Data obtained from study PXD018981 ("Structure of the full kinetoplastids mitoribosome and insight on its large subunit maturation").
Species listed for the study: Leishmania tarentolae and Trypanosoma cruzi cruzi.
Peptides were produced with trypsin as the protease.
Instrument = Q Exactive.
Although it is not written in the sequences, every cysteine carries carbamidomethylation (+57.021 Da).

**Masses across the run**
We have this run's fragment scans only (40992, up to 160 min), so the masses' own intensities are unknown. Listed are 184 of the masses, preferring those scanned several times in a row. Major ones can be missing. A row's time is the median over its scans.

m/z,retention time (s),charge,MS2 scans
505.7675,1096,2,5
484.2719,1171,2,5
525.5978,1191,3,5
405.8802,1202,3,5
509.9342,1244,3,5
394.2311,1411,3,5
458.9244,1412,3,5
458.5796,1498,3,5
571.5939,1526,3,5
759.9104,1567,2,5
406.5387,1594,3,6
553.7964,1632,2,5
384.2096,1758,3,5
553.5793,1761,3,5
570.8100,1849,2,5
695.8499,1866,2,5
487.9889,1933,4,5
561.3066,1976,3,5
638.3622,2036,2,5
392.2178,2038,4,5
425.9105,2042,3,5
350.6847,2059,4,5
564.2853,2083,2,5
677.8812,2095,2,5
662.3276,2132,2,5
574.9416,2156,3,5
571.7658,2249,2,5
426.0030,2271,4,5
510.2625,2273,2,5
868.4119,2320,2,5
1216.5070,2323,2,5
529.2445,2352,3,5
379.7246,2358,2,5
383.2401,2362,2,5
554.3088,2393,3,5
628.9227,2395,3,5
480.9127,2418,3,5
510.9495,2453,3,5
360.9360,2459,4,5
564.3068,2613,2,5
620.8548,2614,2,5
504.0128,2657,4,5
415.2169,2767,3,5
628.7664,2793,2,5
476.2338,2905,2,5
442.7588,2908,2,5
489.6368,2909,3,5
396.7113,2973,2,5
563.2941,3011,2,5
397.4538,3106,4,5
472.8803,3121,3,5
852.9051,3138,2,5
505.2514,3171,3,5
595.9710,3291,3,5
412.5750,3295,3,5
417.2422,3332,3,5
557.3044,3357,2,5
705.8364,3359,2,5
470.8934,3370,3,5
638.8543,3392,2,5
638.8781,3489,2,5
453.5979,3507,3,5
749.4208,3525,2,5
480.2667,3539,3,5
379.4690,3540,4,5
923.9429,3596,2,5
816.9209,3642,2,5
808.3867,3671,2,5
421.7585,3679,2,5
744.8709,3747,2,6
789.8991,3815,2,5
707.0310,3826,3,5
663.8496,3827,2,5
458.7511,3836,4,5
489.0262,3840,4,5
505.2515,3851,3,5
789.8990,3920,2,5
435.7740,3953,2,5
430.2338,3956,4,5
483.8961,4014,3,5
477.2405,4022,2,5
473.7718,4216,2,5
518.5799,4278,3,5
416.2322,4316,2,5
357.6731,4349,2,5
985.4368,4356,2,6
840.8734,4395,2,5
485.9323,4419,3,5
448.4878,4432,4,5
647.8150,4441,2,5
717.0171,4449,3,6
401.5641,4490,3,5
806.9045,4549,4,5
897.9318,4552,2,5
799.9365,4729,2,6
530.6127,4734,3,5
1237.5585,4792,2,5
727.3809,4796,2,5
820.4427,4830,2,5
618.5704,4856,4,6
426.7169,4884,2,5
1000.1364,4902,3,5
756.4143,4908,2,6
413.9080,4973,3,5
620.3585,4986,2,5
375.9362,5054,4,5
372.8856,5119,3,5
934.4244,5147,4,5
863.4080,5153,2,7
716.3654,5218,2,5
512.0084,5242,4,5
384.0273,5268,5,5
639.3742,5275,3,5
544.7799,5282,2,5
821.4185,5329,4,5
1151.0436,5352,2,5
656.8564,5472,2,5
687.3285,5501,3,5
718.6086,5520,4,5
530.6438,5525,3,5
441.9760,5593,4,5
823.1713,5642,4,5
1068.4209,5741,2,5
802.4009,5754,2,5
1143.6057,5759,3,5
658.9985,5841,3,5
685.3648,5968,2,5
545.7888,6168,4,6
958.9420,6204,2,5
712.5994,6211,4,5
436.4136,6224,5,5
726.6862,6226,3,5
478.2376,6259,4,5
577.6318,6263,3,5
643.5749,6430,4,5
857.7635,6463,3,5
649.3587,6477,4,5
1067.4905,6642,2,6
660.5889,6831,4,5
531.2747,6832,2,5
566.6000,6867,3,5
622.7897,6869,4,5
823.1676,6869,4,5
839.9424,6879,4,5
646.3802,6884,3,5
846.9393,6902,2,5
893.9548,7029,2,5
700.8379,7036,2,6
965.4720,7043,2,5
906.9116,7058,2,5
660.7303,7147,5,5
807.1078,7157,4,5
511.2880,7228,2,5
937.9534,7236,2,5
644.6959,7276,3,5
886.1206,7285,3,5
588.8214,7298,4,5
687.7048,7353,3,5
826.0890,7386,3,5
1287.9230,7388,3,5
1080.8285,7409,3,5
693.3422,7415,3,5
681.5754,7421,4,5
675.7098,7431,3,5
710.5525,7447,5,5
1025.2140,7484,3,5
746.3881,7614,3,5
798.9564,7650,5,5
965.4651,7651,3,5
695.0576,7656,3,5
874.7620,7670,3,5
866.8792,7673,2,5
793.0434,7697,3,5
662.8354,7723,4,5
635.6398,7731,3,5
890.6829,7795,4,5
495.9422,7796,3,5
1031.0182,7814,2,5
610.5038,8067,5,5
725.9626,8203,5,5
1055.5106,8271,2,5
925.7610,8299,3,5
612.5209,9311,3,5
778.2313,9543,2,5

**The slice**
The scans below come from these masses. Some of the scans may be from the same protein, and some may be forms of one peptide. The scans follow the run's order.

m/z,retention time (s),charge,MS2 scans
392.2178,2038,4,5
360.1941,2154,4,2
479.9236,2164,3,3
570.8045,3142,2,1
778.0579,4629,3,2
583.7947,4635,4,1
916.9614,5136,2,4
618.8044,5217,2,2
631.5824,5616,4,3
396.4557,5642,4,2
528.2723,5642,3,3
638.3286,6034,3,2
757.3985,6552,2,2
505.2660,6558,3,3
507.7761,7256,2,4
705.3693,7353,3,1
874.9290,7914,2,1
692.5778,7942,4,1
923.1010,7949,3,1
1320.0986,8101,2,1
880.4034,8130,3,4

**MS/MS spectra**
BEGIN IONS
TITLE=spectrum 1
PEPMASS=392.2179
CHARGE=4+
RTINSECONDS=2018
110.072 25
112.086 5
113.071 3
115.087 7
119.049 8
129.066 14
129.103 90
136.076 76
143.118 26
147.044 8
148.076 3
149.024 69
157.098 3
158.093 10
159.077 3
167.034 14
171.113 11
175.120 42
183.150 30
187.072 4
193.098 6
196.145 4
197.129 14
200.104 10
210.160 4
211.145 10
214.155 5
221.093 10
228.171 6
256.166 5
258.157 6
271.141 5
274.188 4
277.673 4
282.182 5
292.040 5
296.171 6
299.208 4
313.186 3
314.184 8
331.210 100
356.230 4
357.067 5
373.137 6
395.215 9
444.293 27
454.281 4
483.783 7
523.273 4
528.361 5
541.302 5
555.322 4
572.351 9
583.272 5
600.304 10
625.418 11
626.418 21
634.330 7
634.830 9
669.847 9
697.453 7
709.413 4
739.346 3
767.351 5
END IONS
Ion assignments: 331.210 (y(3)), 175.120 (y(1)), 444.293 (y(4)), 110.072 (immonium H), 211.145 (b(2)-NH3), 600.304 (b(6)), 158.093 (y(1)-NH3), 572.351 (y(5)), 669.847 (y(12)^2), 395.215 (internal TRH), 634.830 (y(11)^2 13C), 314.184 (y(3)-NH3), 634.330 (y(11)^2), 483.783 (y(8)^2), 373.137 (internal AGED), 228.171 (b(2)), 583.272 (b(6)-NH3), 282.182 (b(3)-NH3), 541.302 (y(9)^2), 112.086 (immonium R-NH3), 709.413 (y(6)), 356.230 (b(4)), 523.273 (internal TRHQ), 274.188 (y(2)), 210.160 (b(2)-H2O), 555.322 (y(5)-NH3), 299.208 (b(3))
Sequence: KVAGEDTRHQIGVR
ID confidence: confident

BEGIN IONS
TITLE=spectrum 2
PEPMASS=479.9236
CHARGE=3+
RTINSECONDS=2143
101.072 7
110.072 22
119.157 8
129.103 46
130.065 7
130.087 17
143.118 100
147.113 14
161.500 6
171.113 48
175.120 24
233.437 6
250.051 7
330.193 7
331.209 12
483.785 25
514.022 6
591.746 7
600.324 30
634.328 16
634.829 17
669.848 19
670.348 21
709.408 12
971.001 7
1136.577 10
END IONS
Compared with scan 1, the neutral mass is about 128.09 Da lighter. Shared peaks include scan 1's y(1), y(3), y(6), y(8)^2, y(11)^2 and y(12)^2. Moved by the same mass: scan 1's b(3) to 171.113 (b(2) here).
Ion assignments: 143.118 (a(2)), 171.113 (b(2)), 483.785 (y(8)^2), 175.120 (y(1)), 110.072 (immonium H), 670.348 (y(12)^2 13C), 669.848 (y(12)^2), 634.829 (y(11)^2 13C), 634.328 (y(11)^2), 709.408 (y(6)), 331.209 (y(3)), 101.072 (immonium Q)
Sequence: VAGEDTRHQIGVR
ID confidence: confident

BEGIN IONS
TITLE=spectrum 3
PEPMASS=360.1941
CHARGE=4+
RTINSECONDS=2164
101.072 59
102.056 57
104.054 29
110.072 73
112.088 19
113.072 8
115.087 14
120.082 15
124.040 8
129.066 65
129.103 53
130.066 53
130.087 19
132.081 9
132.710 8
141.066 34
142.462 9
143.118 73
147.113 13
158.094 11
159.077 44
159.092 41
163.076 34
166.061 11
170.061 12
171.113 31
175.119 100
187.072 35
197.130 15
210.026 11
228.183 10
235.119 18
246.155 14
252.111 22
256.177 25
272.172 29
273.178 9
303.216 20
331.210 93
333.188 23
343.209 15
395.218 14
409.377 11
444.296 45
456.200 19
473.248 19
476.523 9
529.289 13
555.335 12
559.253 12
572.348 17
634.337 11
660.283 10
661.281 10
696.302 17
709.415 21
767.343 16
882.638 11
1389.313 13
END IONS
The same neutral mass as scan 2, at another charge and at about the same time. Shared peaks include scan 2's b(2), y(1), y(3), y(6) and y(11)^2.
Ion assignments: 175.119 (y(1)), 331.210 (y(3)), 143.118 (a(2)), 110.072 (immonium H), 101.072 (immonium Q), 102.056 (immonium E), 444.296 (y(4)), 171.113 (b(2)), 256.177 (y(2)-H2O), 709.415 (y(6)), 112.088 (immonium R-NH3), 572.348 (y(5)), 395.218 (internal TRH), 555.335 (y(5)-NH3), 158.094 (y(1)-NH3), 634.337 (y(11)^2)
Sequence: VAGEDTRHQIGVR
ID confidence: confident

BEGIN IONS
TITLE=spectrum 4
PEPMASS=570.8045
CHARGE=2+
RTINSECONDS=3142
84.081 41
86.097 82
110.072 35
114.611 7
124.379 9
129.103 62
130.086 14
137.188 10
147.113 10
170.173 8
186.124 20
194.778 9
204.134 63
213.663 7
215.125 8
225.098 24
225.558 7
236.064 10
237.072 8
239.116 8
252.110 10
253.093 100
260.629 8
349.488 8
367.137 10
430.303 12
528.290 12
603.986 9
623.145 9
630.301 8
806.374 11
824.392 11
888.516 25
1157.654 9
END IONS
Ion assignments: 253.093 (b(2)), 86.097 (immonium L/I), 204.134 (y(2)), 129.103 (y(1)-H2O), 84.081 (immonium K-NH3), 110.072 (immonium H), 888.516 (y(9)), 225.098 (a(2)), 186.124 (y(2)-H2O), 130.086 (y(1)-NH3), 430.303 (y(4)), 806.374 (b(8)-H2O), 824.392 (b(8)), 147.113 (y(1)), 367.137 (b(3)), 252.110 (internal HN)
Sequence: DHNGSVTLLGK
ID confidence: confident

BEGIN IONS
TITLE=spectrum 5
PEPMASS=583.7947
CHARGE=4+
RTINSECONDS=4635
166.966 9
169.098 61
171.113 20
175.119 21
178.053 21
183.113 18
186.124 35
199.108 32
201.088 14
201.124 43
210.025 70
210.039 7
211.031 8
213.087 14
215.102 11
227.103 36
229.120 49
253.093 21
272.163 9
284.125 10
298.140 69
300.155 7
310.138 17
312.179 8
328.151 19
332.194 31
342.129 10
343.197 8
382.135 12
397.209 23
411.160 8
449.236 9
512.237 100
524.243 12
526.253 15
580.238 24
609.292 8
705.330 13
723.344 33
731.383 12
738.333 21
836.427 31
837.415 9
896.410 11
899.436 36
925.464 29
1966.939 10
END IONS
Ion assignments: 512.237 (internal PAEVD), 298.140 (internal PAE), 229.120 (b(2)), 201.124 (a(2)), 332.194 (y(3)), 925.464 (y(9)), 397.209 (b(4)), 328.151 (internal PET), 310.138 (internal PET-H2O), 526.253 (b(5)), 731.383 (y(7)), 342.129 (internal DPE), 284.125 (internal DPA), 272.163 (internal TGI), 609.292 (internal PAEVDP), 343.197 (internal TGIA), 300.155 (internal AEV)
Sequence: IDPAEVDPETGIAVGHGRADGQK
ID confidence: probable

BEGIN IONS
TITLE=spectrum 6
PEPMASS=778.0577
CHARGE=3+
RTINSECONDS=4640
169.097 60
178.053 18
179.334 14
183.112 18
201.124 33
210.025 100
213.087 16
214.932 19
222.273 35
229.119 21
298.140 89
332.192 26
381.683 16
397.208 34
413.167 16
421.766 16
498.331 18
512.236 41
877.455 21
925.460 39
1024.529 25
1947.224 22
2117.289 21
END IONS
The same neutral mass as scan 5, in a different charge state and at about the same time. The peaks in common include that scan's b(2), b(4), y(3) and y(9).
Ion assignments: 298.140 (internal PAE), 512.236 (internal PAEVD), 925.460 (y(9)), 397.208 (b(4)), 201.124 (a(2)), 332.192 (y(3)), 1024.529 (y(10)), 229.119 (b(2)), 413.167 (internal DPAE)
Sequence: IDPAEVDPETGIAVGHGRADGQK
ID confidence: possible

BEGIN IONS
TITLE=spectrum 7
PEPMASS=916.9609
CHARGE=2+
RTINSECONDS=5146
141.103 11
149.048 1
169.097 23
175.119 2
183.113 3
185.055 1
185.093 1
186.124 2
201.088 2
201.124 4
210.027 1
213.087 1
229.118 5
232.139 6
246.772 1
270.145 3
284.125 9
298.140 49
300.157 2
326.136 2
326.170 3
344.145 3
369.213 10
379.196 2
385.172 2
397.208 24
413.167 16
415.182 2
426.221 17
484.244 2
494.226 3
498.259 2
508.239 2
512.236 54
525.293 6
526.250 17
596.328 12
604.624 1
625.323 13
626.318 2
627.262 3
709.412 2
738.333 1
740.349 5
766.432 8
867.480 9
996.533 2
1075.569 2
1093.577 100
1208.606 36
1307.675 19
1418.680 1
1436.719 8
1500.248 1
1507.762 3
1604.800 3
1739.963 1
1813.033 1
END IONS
Compared with scan 5, the neutral mass is about 499.24 Da lighter. Recurring here: scan 5's b(2), b(4) and b(5). Shifted by that mass: scan 5's y(7) to 232.139 (y(2) here), y(9) to 426.221 (y(4) here).
Ion assignments: 1093.577 (y(11)), 512.236 (internal PAEVD), 298.140 (internal PAE), 1208.606 (y(12)), 397.208 (b(4)), 169.097 (internal PA), 1307.675 (y(13)), 526.250 (b(5)), 426.221 (y(4)), 413.167 (internal DPAE), 625.323 (b(6)), 596.328 (y(6)), 141.103 (internal PA-CO), 369.213 (a(4)), 284.125 (internal DPA), 867.480 (y(9)), 766.432 (y(8)), 1436.719 (y(14)), 232.139 (y(2)), 525.293 (y(5)), 229.118 (b(2)), 740.349 (b(7)), 201.124 (a(2)), 1507.762 (y(15)), 326.170 (b(3)), 1604.800 (y(16)), 344.145 (internal EVD), 996.533 (y(10)), 415.182 (internal AEVD), 709.412 (y(7)), 385.172 (internal PETG), 175.119 (y(1)), 300.157 (internal AEV), 498.259 (a(5)), 201.088 (internal AE), 508.239 (b(5)-H2O), 326.136 (internal EVD-H2O), 1075.569 (y(11)-H2O), 379.196 (b(4)-H2O), 213.087 (internal DP), 185.093 (internal DP-CO)
Sequence: IDPAEVDPETGIAVGHGR
ID confidence: confident

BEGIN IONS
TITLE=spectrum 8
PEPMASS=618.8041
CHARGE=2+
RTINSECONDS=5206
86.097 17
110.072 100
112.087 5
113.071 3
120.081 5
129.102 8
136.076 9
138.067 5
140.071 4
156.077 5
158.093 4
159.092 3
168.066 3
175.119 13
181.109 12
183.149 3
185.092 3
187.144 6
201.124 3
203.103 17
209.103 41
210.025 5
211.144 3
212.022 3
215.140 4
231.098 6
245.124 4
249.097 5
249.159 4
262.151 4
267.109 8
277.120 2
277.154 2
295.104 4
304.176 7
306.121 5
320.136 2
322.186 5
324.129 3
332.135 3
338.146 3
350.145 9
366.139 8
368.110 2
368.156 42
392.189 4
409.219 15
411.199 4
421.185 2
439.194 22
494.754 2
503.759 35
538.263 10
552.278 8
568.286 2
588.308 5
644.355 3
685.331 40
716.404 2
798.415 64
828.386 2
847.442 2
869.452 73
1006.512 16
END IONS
Ion assignments: 110.072 (immonium H), 869.452 (y(7)), 798.415 (y(6)), 368.156 (b(3)), 209.103 (internal HA), 685.331 (y(5)), 503.759 (y(8)^2), 439.194 (b(4)), 86.097 (immonium L/I), 203.103 (a(2)), 1006.512 (y(8)), 409.219 (y(3)), 175.119 (y(1)), 181.109 (internal HA-CO), 538.263 (y(4)), 350.145 (b(3)-H2O), 267.109 (internal EH), 552.278 (b(5)), 231.098 (b(2)), 112.087 (immonium R-NH3), 120.081 (immonium F), 249.097 (internal EH-H2O), 322.186 (internal HAL), 392.189 (y(3)-NH3), 411.199 (a(4)), 245.124 (y(2)-NH3), 262.151 (y(2)), 158.093 (y(1)-NH3), 338.146 (internal EHA), 320.136 (internal EHA-H2O), 828.386 (b(7)), 421.185 (b(4)-H2O), 494.754 (y(8)-H2O^2), 277.120 (internal FE), 568.286 (y(9)^2)
Sequence: TEHALFEFSR
ID confidence: confident

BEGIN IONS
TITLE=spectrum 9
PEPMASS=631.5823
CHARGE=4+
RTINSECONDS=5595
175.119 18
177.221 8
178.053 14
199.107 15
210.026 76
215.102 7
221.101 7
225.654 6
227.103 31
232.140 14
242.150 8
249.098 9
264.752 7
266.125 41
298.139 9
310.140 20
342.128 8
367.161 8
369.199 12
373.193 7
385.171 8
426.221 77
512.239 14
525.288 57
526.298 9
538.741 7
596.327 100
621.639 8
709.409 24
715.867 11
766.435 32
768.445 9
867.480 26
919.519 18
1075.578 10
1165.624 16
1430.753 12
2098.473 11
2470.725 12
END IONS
Relative to scan 7, this peptide measures about 690.39 Da heavier. Recurring here: that scan's y(1), y(2), y(4), y(5), y(6), y(7), y(8) and y(9). Shifted by that mass: scan 7's b(2) to 919.519 (b(8) here), b(7) to 1430.753 (b(13) here).
Ion assignments: 596.327 (y(6)), 426.221 (y(4)), 525.288 (y(5)), 266.125 (b(2)), 766.435 (y(8)), 227.103 (internal PE), 867.480 (y(9)), 709.409 (y(7)), 175.119 (y(1)), 919.519 (b(8)), 199.107 (internal PE-CO), 232.140 (y(2)), 512.239 (internal PAEVD), 1430.753 (b(13)), 369.199 (y(3)), 715.867 (b(13)^2), 1075.578 (y(11)-H2O), 298.139 (internal PAE), 249.098 (b(2)-NH3), 385.171 (internal PETG), 242.150 (internal QI), 342.128 (internal DPE), 215.102 (internal VD)
Sequence: HQIGVRIDPAEVDPETGIAVGHGR
ID confidence: confident

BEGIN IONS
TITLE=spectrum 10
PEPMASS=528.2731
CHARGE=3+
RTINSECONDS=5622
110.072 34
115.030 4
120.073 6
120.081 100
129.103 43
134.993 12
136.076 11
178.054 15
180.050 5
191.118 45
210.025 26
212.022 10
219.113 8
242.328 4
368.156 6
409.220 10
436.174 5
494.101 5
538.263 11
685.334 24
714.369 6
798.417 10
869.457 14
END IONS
Compared with scan 8, this peptide measures about 346.20 Da heavier. Shared peaks include scan 8's y(3), y(4), y(5), y(6) and y(7). Moved by the same mass: scan 8's b(3) to 714.369 (b(6) here).
Ion assignments: 120.081 (immonium F), 191.118 (a(2)), 110.072 (immonium H), 685.334 (y(5)), 869.457 (y(7)), 538.263 (y(4)), 409.220 (y(3)), 798.417 (y(6)), 219.113 (b(2)), 714.369 (b(6)), 368.156 (internal TEH)
Sequence: AFKTEHALFEFSR
ID confidence: confident

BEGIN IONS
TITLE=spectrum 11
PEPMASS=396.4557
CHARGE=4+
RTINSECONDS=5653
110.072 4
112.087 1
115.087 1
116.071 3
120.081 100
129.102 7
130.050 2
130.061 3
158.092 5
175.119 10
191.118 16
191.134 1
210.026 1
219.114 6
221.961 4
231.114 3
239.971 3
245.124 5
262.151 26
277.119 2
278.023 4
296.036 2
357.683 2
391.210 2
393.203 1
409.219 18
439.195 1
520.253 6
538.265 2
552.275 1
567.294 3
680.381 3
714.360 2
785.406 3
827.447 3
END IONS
Same neutral mass as scan 10, at another charge. The peaks in common include scan 10's b(2), b(6), y(3) and y(4).
Ion assignments: 120.081 (immonium F), 262.151 (y(2)), 409.219 (y(3)), 191.118 (a(2)), 175.119 (y(1)), 520.253 (y(4)-H2O), 219.114 (b(2)), 158.092 (y(1)-NH3), 245.124 (y(2)-NH3), 110.072 (immonium H), 785.406 (b(7)), 391.210 (y(3)-H2O), 714.360 (b(6)), 538.265 (y(4)), 357.683 (b(6)^2), 277.119 (internal FE), 112.087 (immonium R-NH3), 439.195 (internal TEHA), 393.203 (b(7)^2)
Sequence: AFKTEHALFEFSR
ID confidence: confident

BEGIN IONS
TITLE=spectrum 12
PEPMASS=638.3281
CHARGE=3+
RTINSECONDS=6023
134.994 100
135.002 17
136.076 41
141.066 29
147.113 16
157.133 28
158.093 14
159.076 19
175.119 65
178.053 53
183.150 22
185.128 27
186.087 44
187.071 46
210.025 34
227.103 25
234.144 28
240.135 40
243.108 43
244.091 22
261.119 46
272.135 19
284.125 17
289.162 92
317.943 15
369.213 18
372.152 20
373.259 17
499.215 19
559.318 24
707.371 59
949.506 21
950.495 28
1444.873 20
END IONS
Ion assignments: 289.162 (y(2)), 175.119 (y(1)), 707.371 (y(11)^2), 187.071 (b(2)), 136.076 (immonium Y), 244.091 (b(3)), 372.152 (b(4)), 159.076 (a(2)), 272.135 (y(2)-NH3), 158.093 (y(1)-NH3)
Sequence: ADGQKYMFTALIRENR
ID confidence: probable

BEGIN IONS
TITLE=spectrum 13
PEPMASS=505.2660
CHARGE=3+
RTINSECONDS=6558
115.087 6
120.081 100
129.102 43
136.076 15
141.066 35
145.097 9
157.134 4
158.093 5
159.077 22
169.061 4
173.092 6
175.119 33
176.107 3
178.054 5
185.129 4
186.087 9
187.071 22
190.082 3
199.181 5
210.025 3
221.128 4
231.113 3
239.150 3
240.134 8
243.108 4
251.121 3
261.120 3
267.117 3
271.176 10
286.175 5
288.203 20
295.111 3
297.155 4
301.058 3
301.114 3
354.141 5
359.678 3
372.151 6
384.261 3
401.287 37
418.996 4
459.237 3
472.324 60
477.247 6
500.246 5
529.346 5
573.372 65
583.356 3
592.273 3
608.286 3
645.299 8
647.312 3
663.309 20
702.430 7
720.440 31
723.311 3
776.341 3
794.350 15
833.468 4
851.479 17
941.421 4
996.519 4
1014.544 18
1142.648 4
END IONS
Compared with scan 12, the neutral mass is about 399.19 Da lighter. Shared peaks include scan 12's b(2), b(4) and y(1).
Ion assignments: 120.081 (immonium F), 573.372 (y(5)), 472.324 (y(4)), 401.287 (y(3)), 175.119 (y(1)), 720.440 (y(6)), 187.071 (b(2)), 159.077 (a(2)), 288.203 (y(2)), 663.309 (b(6)), 1014.544 (y(8)), 851.479 (y(7)), 794.350 (b(7)), 136.076 (immonium Y), 271.176 (y(2)-NH3), 186.087 (internal GQ), 145.097 (internal TA-CO), 645.299 (b(6)-H2O), 702.430 (y(6)-H2O), 173.092 (internal TA), 372.151 (b(4)), 477.247 (internal GQKY), 354.141 (b(4)-H2O), 500.246 (b(5)), 286.175 (internal TAL), 158.093 (y(1)-NH3), 169.061 (b(2)-H2O), 941.421 (b(8)), 157.134 (internal AL-CO), 1142.648 (y(9)), 833.468 (y(7)-H2O), 185.129 (internal AL), 301.114 (internal DGQ), 384.261 (y(3)-NH3), 776.341 (b(7)-H2O), 267.117 (internal YM-CO), 295.111 (internal YM)
Sequence: ADGQKYMFTALIR
ID confidence: confident

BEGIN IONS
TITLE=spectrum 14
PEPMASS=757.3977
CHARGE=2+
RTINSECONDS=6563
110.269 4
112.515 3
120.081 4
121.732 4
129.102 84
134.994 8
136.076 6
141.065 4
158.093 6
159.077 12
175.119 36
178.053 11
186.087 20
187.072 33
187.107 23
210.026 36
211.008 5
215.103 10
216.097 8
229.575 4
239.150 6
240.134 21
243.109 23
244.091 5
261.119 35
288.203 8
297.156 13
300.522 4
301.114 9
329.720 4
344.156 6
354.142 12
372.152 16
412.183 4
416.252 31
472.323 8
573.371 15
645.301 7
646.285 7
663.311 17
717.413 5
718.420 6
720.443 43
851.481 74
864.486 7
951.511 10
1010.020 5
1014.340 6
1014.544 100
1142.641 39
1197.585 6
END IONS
Same neutral mass as scan 13, at another charge and at about the same time. The peaks in common include scan 13's y(1), y(2), y(4), y(5), y(6), y(7), y(8) and y(9).
Ion assignments: 1014.544 (y(8)), 851.481 (y(7)), 720.443 (y(6)), 1142.641 (y(9)), 175.119 (y(1)), 187.072 (b(2)), 186.087 (internal GQ), 663.311 (b(6)), 372.152 (b(4)), 573.371 (y(5)), 159.077 (a(2)), 354.142 (b(4)-H2O), 301.114 (internal DGQ), 288.203 (y(2)), 472.323 (y(4)), 216.097 (a(3)), 645.301 (b(6)-H2O), 646.285 (b(6)-NH3), 158.093 (y(1)-NH3), 136.076 (immonium Y), 344.156 (a(4)), 244.091 (b(3)), 120.081 (immonium F)
Sequence: ADGQKYMFTALIR
ID confidence: confident

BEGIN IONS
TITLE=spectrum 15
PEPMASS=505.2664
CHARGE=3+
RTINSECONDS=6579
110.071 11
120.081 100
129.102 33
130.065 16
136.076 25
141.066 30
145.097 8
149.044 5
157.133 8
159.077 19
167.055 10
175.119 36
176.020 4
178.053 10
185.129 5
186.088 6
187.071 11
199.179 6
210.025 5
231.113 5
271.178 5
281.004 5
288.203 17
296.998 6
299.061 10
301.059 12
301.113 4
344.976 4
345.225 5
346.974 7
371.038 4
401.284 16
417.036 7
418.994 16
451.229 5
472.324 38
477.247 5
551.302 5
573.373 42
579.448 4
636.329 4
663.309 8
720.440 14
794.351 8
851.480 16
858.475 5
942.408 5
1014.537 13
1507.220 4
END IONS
The same precursor as scan 13 and at about the same time. The peaks in common include that scan's y(1), y(2), y(3), y(4), y(5), y(6), y(7) and y(8).
Ion assignments: 120.081 (immonium F), 573.373 (y(5)), 472.324 (y(4)), 175.119 (y(1)), 136.076 (immonium Y), 159.077 (a(2)), 288.203 (y(2)), 401.284 (y(3)), 851.480 (y(7)), 720.440 (y(6)), 1014.537 (y(8)), 187.071 (b(2)), 663.309 (b(6)), 157.133 (internal AL-CO), 794.351 (b(7)), 186.088 (internal GQ), 185.129 (internal AL), 271.178 (y(2)-NH3), 477.247 (internal GQKY), 301.113 (internal DGQ)
Sequence: ADGQKYMFTALIR
ID confidence: confident

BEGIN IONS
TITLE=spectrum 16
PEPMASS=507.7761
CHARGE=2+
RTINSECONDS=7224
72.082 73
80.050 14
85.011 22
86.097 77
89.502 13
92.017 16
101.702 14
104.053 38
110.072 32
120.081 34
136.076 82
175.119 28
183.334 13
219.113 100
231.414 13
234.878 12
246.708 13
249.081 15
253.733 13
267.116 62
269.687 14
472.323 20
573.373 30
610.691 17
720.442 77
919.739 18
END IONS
Relative to scan 13, this peptide measures about 499.24 Da lighter. Recurring here: scan 13's y(1), y(4), y(5) and y(6).
Ion assignments: 136.076 (immonium Y), 720.442 (y(6)), 86.097 (immonium L/I), 267.116 (a(2)), 104.053 (immonium M), 120.081 (immonium F), 573.373 (y(5)), 175.119 (y(1)), 472.323 (y(4))
Sequence: YMFTALIR
ID confidence: confident

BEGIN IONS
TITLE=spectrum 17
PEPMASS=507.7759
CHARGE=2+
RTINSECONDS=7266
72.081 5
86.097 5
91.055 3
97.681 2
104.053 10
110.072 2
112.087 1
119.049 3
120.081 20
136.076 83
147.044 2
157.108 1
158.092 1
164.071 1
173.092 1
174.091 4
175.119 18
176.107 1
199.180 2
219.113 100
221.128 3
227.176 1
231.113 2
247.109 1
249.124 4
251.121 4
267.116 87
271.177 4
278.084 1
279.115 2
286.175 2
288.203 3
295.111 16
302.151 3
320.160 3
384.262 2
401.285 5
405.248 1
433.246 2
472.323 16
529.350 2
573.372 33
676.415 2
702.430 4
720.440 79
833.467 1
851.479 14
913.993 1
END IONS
The same precursor as scan 16. Shared peaks include scan 16's y(1), y(4), y(5) and y(6).
Ion assignments: 267.116 (a(2)), 136.076 (immonium Y), 720.440 (y(6)), 573.372 (y(5)), 120.081 (immonium F), 175.119 (y(1)), 472.323 (y(4)), 295.111 (b(2)), 851.479 (y(7)), 104.053 (immonium M), 86.097 (immonium L/I), 401.285 (y(3)), 249.124 (internal FT), 251.121 (internal MF-CO), 702.430 (y(6)-H2O), 271.177 (y(2)-NH3), 302.151 (internal FTA-H2O), 320.160 (internal FTA), 221.128 (internal FT-CO), 288.203 (y(2)), 433.246 (internal FTAL), 384.262 (y(3)-NH3), 286.175 (internal TAL), 231.113 (internal FT-H2O), 199.180 (internal LI-CO), 279.115 (internal MF), 158.092 (y(1)-NH3), 112.087 (immonium R-NH3), 833.467 (y(7)-H2O), 157.108 (y(1)-H2O), 227.176 (internal LI), 173.092 (internal TA)
Sequence: YMFTALIR
ID confidence: confident

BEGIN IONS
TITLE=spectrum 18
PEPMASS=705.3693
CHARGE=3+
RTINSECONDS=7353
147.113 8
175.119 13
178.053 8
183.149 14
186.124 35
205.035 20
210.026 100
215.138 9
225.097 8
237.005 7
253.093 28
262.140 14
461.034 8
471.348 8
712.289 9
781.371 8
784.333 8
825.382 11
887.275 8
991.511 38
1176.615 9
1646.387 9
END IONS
Ion assignments: 991.511 (y(9)), 253.093 (b(2)), 262.140 (y(2)), 825.382 (b(8)), 712.289 (b(7)), 781.371 (y(7)), 147.113 (y(1)), 225.097 (a(2))
Sequence: DHN[Deamidated]GSVTLLGKPLSVAFDDK
ID confidence: possible
Not ruled out: DHNGSVTLLGKPLSVAFDDK isolated at M+1 (possible)
Either deamidation, or the instrument picked a heavier isotope.

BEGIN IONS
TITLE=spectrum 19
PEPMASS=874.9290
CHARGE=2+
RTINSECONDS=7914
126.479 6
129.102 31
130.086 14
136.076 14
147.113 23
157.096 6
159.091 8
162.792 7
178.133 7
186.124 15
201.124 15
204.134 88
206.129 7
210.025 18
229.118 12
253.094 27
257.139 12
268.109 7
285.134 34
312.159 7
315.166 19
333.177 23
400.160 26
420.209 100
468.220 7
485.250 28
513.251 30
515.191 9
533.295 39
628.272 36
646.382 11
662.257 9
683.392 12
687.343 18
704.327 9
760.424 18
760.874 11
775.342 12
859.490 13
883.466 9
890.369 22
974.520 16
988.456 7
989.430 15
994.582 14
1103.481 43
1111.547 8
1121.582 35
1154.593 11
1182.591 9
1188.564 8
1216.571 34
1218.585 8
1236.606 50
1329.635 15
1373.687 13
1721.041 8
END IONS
Ion assignments: 420.209 (y(4)), 204.134 (y(2)), 1236.606 (y(11)), 1103.481 (b(9)), 533.295 (y(5)), 628.272 (b(5)), 1121.582 (y(10)), 285.134 (internal FH), 1216.571 (b(10)), 129.102 (y(1)-H2O), 513.251 (b(4)), 485.250 (a(4)), 253.094 (internal HD), 400.160 (internal DFH), 147.113 (y(1)), 333.177 (y(3)), 890.369 (b(7)), 315.166 (y(3)-H2O), 687.343 (y(12)^2), 760.424 (y(7)), 974.520 (y(9)), 201.124 (a(2)), 1329.635 (b(11)), 186.124 (y(2)-H2O), 989.430 (b(8)), 130.086 (y(1)-NH3), 1373.687 (y(12)), 859.490 (y(8)), 229.118 (b(2)), 257.139 (internal FH-CO), 775.342 (b(6)), 760.874 (y(13)^2), 646.382 (y(6)), 515.191 (internal DFHD), 1188.564 (a(10)), 1218.585 (y(11)-H2O)
Sequence: LDFHDFDVNIISEGK
ID confidence: confident

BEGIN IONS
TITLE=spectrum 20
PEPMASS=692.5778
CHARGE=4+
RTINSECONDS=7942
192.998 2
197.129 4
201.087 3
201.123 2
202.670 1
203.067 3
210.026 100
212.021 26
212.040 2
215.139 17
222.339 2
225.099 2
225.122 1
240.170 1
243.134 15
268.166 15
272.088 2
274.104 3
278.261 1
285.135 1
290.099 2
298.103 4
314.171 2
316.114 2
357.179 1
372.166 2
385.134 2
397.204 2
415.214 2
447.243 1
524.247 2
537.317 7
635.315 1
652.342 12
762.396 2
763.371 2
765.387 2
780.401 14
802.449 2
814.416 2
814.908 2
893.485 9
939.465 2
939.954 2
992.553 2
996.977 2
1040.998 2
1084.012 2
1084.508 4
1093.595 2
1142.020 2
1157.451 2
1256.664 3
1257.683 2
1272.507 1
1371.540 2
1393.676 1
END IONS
Ion assignments: 268.166 (b(3)-H2O), 780.401 (y(6)), 652.342 (y(5)), 893.485 (y(7)), 537.317 (y(4)), 298.103 (internal EAD-H2O), 1084.508 (y(18)^2 13C), 1256.664 (y(10)), 274.104 (internal ADS), 1093.595 (y(9)), 763.371 (y(6)-NH3), 1084.012 (y(18)^2), 996.977 (y(16)^2), 290.099 (internal DSS), 397.204 (b(4)-H2O), 314.171 (internal LEA), 272.088 (internal DSS-H2O), 939.465 (y(15)^2), 992.553 (y(8)), 762.396 (y(6)-H2O), 372.166 (internal SHF), 316.114 (internal EAD), 814.416 (y(13)^2), 447.243 (y(7)^2), 357.179 (internal LQD), 635.315 (y(5)-NH3)
Sequence: ATLEADSSDSYSHFYTVLQDFSRK
ID confidence: confident

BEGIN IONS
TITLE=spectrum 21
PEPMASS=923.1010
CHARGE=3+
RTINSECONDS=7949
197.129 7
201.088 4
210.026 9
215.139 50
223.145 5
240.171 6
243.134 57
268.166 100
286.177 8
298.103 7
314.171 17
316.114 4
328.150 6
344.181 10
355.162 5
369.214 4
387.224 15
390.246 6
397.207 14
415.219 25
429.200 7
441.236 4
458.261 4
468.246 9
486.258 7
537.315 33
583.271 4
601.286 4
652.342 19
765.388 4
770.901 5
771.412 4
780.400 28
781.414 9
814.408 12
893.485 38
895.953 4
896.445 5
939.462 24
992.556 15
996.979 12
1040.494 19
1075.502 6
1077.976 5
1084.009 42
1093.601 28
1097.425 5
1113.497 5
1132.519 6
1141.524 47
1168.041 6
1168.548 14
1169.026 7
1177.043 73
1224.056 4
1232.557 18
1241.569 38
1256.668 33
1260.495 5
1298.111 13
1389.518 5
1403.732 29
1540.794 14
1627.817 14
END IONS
Same neutral mass as scan 20, at another charge and at about the same time. Shared peaks include that scan's y(7), y(8), y(9), y(10), y(13)^2, y(15)^2, y(16)^2 and y(18)^2.
Ion assignments: 268.166 (b(3)-H2O), 1177.043 (y(20)^2), 243.134 (internal LE), 215.139 (internal TL), 1141.524 (y(19)^2), 1084.009 (y(18)^2), 1241.569 (y(21)^2), 893.485 (y(7)), 537.315 (y(4)), 1256.668 (y(10)), 1403.732 (y(11)), 1093.601 (y(9)), 780.400 (y(6)), 415.219 (b(4)), 939.462 (y(15)^2), 1040.494 (y(17)^2), 652.342 (y(5)), 1232.557 (y(21)-H2O^2), 314.171 (internal LEA), 387.224 (a(4)), 992.556 (y(8)), 1168.548 (y(20)-H2O^2 13C), 1540.794 (y(12)), 1627.817 (y(13)), 397.207 (b(4)-H2O), 1298.111 (y(22)^2), 996.979 (y(16)^2), 814.408 (y(13)^2), 344.181 (internal TLE), 468.246 (b(5)-H2O), 286.177 (b(3)), 486.258 (b(5)), 429.200 (internal LEAD), 298.103 (internal EAD-H2O), 197.129 (internal TL-H2O), 1075.502 (y(18)-NH3^2), 1168.041 (y(20)-H2O^2), 1132.519 (y(19)-H2O^2), 390.246 (y(3)), 770.901 (y(12)^2), 601.286 (b(6)), 316.114 (internal EAD), 583.271 (b(6)-H2O), 895.953 (y(14)^2), 201.088 (internal EA), 458.261 (a(5))
Sequence: ATLEADSSDSYSHFYTVLQDFSRK
ID confidence: confident

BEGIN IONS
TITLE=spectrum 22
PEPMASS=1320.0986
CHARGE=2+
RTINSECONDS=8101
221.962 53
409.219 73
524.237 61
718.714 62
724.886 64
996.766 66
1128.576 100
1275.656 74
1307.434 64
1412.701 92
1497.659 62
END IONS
Relative to scan 21, the neutral mass is about 128.10 Da lighter. Moved by the same mass: scan 21's y(4) to 409.219 (y(3) here), y(5) to 524.237 (y(4) here), y(10) to 1128.576 (y(9) here), y(11) to 1275.656 (y(10) here), y(12) to 1412.701 (y(11) here).
Ion assignments: 1128.576 (y(9)), 1412.701 (y(11)), 1275.656 (y(10)), 409.219 (y(3)), 524.237 (y(4))
Sequence: ATLEADSSDSYSHFYTVLQDFSR
ID confidence: possible

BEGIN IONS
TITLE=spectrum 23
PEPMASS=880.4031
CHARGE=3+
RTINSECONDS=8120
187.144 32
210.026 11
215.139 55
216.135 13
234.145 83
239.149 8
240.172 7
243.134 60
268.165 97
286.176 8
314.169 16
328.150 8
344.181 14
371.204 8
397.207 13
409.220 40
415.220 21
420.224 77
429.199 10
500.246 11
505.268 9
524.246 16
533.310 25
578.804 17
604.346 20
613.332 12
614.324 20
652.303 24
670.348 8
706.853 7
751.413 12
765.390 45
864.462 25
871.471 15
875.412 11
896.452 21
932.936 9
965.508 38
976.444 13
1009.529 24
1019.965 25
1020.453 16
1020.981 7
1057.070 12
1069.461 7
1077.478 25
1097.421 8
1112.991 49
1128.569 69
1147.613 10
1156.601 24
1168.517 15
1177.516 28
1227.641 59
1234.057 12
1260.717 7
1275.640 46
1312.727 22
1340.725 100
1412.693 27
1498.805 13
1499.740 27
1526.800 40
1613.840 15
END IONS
Against scan 21, this peptide measures about 128.09 Da lighter. Recurring here: scan 21's b(3) and b(4). Shifted by that mass: that scan's y(4) to 409.220 (y(3) here), y(5) to 524.246 (y(4) here), y(6) to 652.303 (y(5) here), y(7) to 765.390 (y(6) here), y(8) to 864.462 (y(7) here).
Ion assignments: 268.165 (b(3)-H2O), 1128.569 (y(9)), 243.134 (internal LE), 215.139 (internal TL), 1112.991 (y(19)^2), 1275.640 (y(10)), 765.390 (y(6)), 409.220 (y(3)), 965.508 (y(8)), 187.144 (internal TL-CO), 1177.516 (y(20)^2), 1499.740 (y(12)), 1412.693 (y(11)), 1019.965 (y(17)^2), 1077.478 (y(18)^2), 864.462 (y(7)), 652.303 (y(5)), 415.220 (b(4)), 524.246 (y(4)), 314.169 (internal LEA), 1168.517 (y(20)-H2O^2), 344.181 (internal TLE), 976.444 (y(16)^2), 397.207 (b(4)-H2O), 1234.057 (y(21)^2), 875.412 (y(14)^2), 429.199 (internal LEAD), 932.936 (y(15)^2), 286.176 (b(3)), 706.853 (y(11)^2)
Sequence: ATLEADSSDSYSHFYTVLQDFSR
ID confidence: confident

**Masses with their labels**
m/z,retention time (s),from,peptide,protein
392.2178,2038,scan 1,KVAGEDTRHQIGVR,Ribosomal protein S9 (A0A640KID9)
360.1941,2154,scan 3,VAGEDTRHQIGVR,Ribosomal protein S9 (A0A640KID9)
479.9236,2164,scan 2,VAGEDTRHQIGVR,Ribosomal protein S9 (A0A640KID9)
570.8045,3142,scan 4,DHNGSVTLLGK,Ribosomal protein S9 (A0A640KID9)
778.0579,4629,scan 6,IDPAEVDPETGIAVGHGRADGQK (uncertain),"Ribosomal protein S9 (A0A640KID9), if the peptide is right"
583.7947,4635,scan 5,IDPAEVDPETGIAVGHGRADGQK,Ribosomal protein S9 (A0A640KID9)
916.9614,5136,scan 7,IDPAEVDPETGIAVGHGR,Ribosomal protein S9 (A0A640KID9)
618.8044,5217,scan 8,TEHALFEFSR,Ribosomal protein S9 (A0A640KID9)
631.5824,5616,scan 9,HQIGVRIDPAEVDPETGIAVGHGR,Ribosomal protein S9 (A0A640KID9)
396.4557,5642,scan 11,AFKTEHALFEFSR,Ribosomal protein S9 (A0A640KID9)
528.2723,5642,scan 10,AFKTEHALFEFSR,Ribosomal protein S9 (A0A640KID9)
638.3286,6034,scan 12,ADGQKYMFTALIRENR,Ribosomal protein S9 (A0A640KID9)
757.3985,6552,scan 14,ADGQKYMFTALIR,Ribosomal protein S9 (A0A640KID9)
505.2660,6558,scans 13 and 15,ADGQKYMFTALIR,Ribosomal protein S9 (A0A640KID9)
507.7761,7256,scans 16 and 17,YMFTALIR,Ribosomal protein S9 (A0A640KID9)
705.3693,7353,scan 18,DHN[Deamidated]GSVTLLGKPLSVAFDDK (uncertain),Ribosomal protein S9 (A0A640KID9)
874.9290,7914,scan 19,LDFHDFDVNIISEGK,Ribosomal protein S9 (A0A640KID9)
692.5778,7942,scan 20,ATLEADSSDSYSHFYTVLQDFSRK,Ribosomal protein S9 (A0A640KID9)
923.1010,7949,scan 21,ATLEADSSDSYSHFYTVLQDFSRK,Ribosomal protein S9 (A0A640KID9)
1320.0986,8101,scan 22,ATLEADSSDSYSHFYTVLQDFSR (uncertain),"Ribosomal protein S9 (A0A640KID9), if the peptide is right"
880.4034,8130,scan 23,ATLEADSSDSYSHFYTVLQDFSR,Ribosomal protein S9 (A0A640KID9)

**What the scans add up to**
- Scans 1, 2, 3, 4, 5, 7, 8, 9, 10, 11, 12, 13, 14, 15, 16, 17, 18, 19, 20, 21 and 23: 15 peptides of Ribosomal protein S9 (LtaPh_2314400, A0A640KID9). These scans cover residues 222-234, 255-345 and 361-375 of its 441 residues. Scans 6 and 22 may belong here too.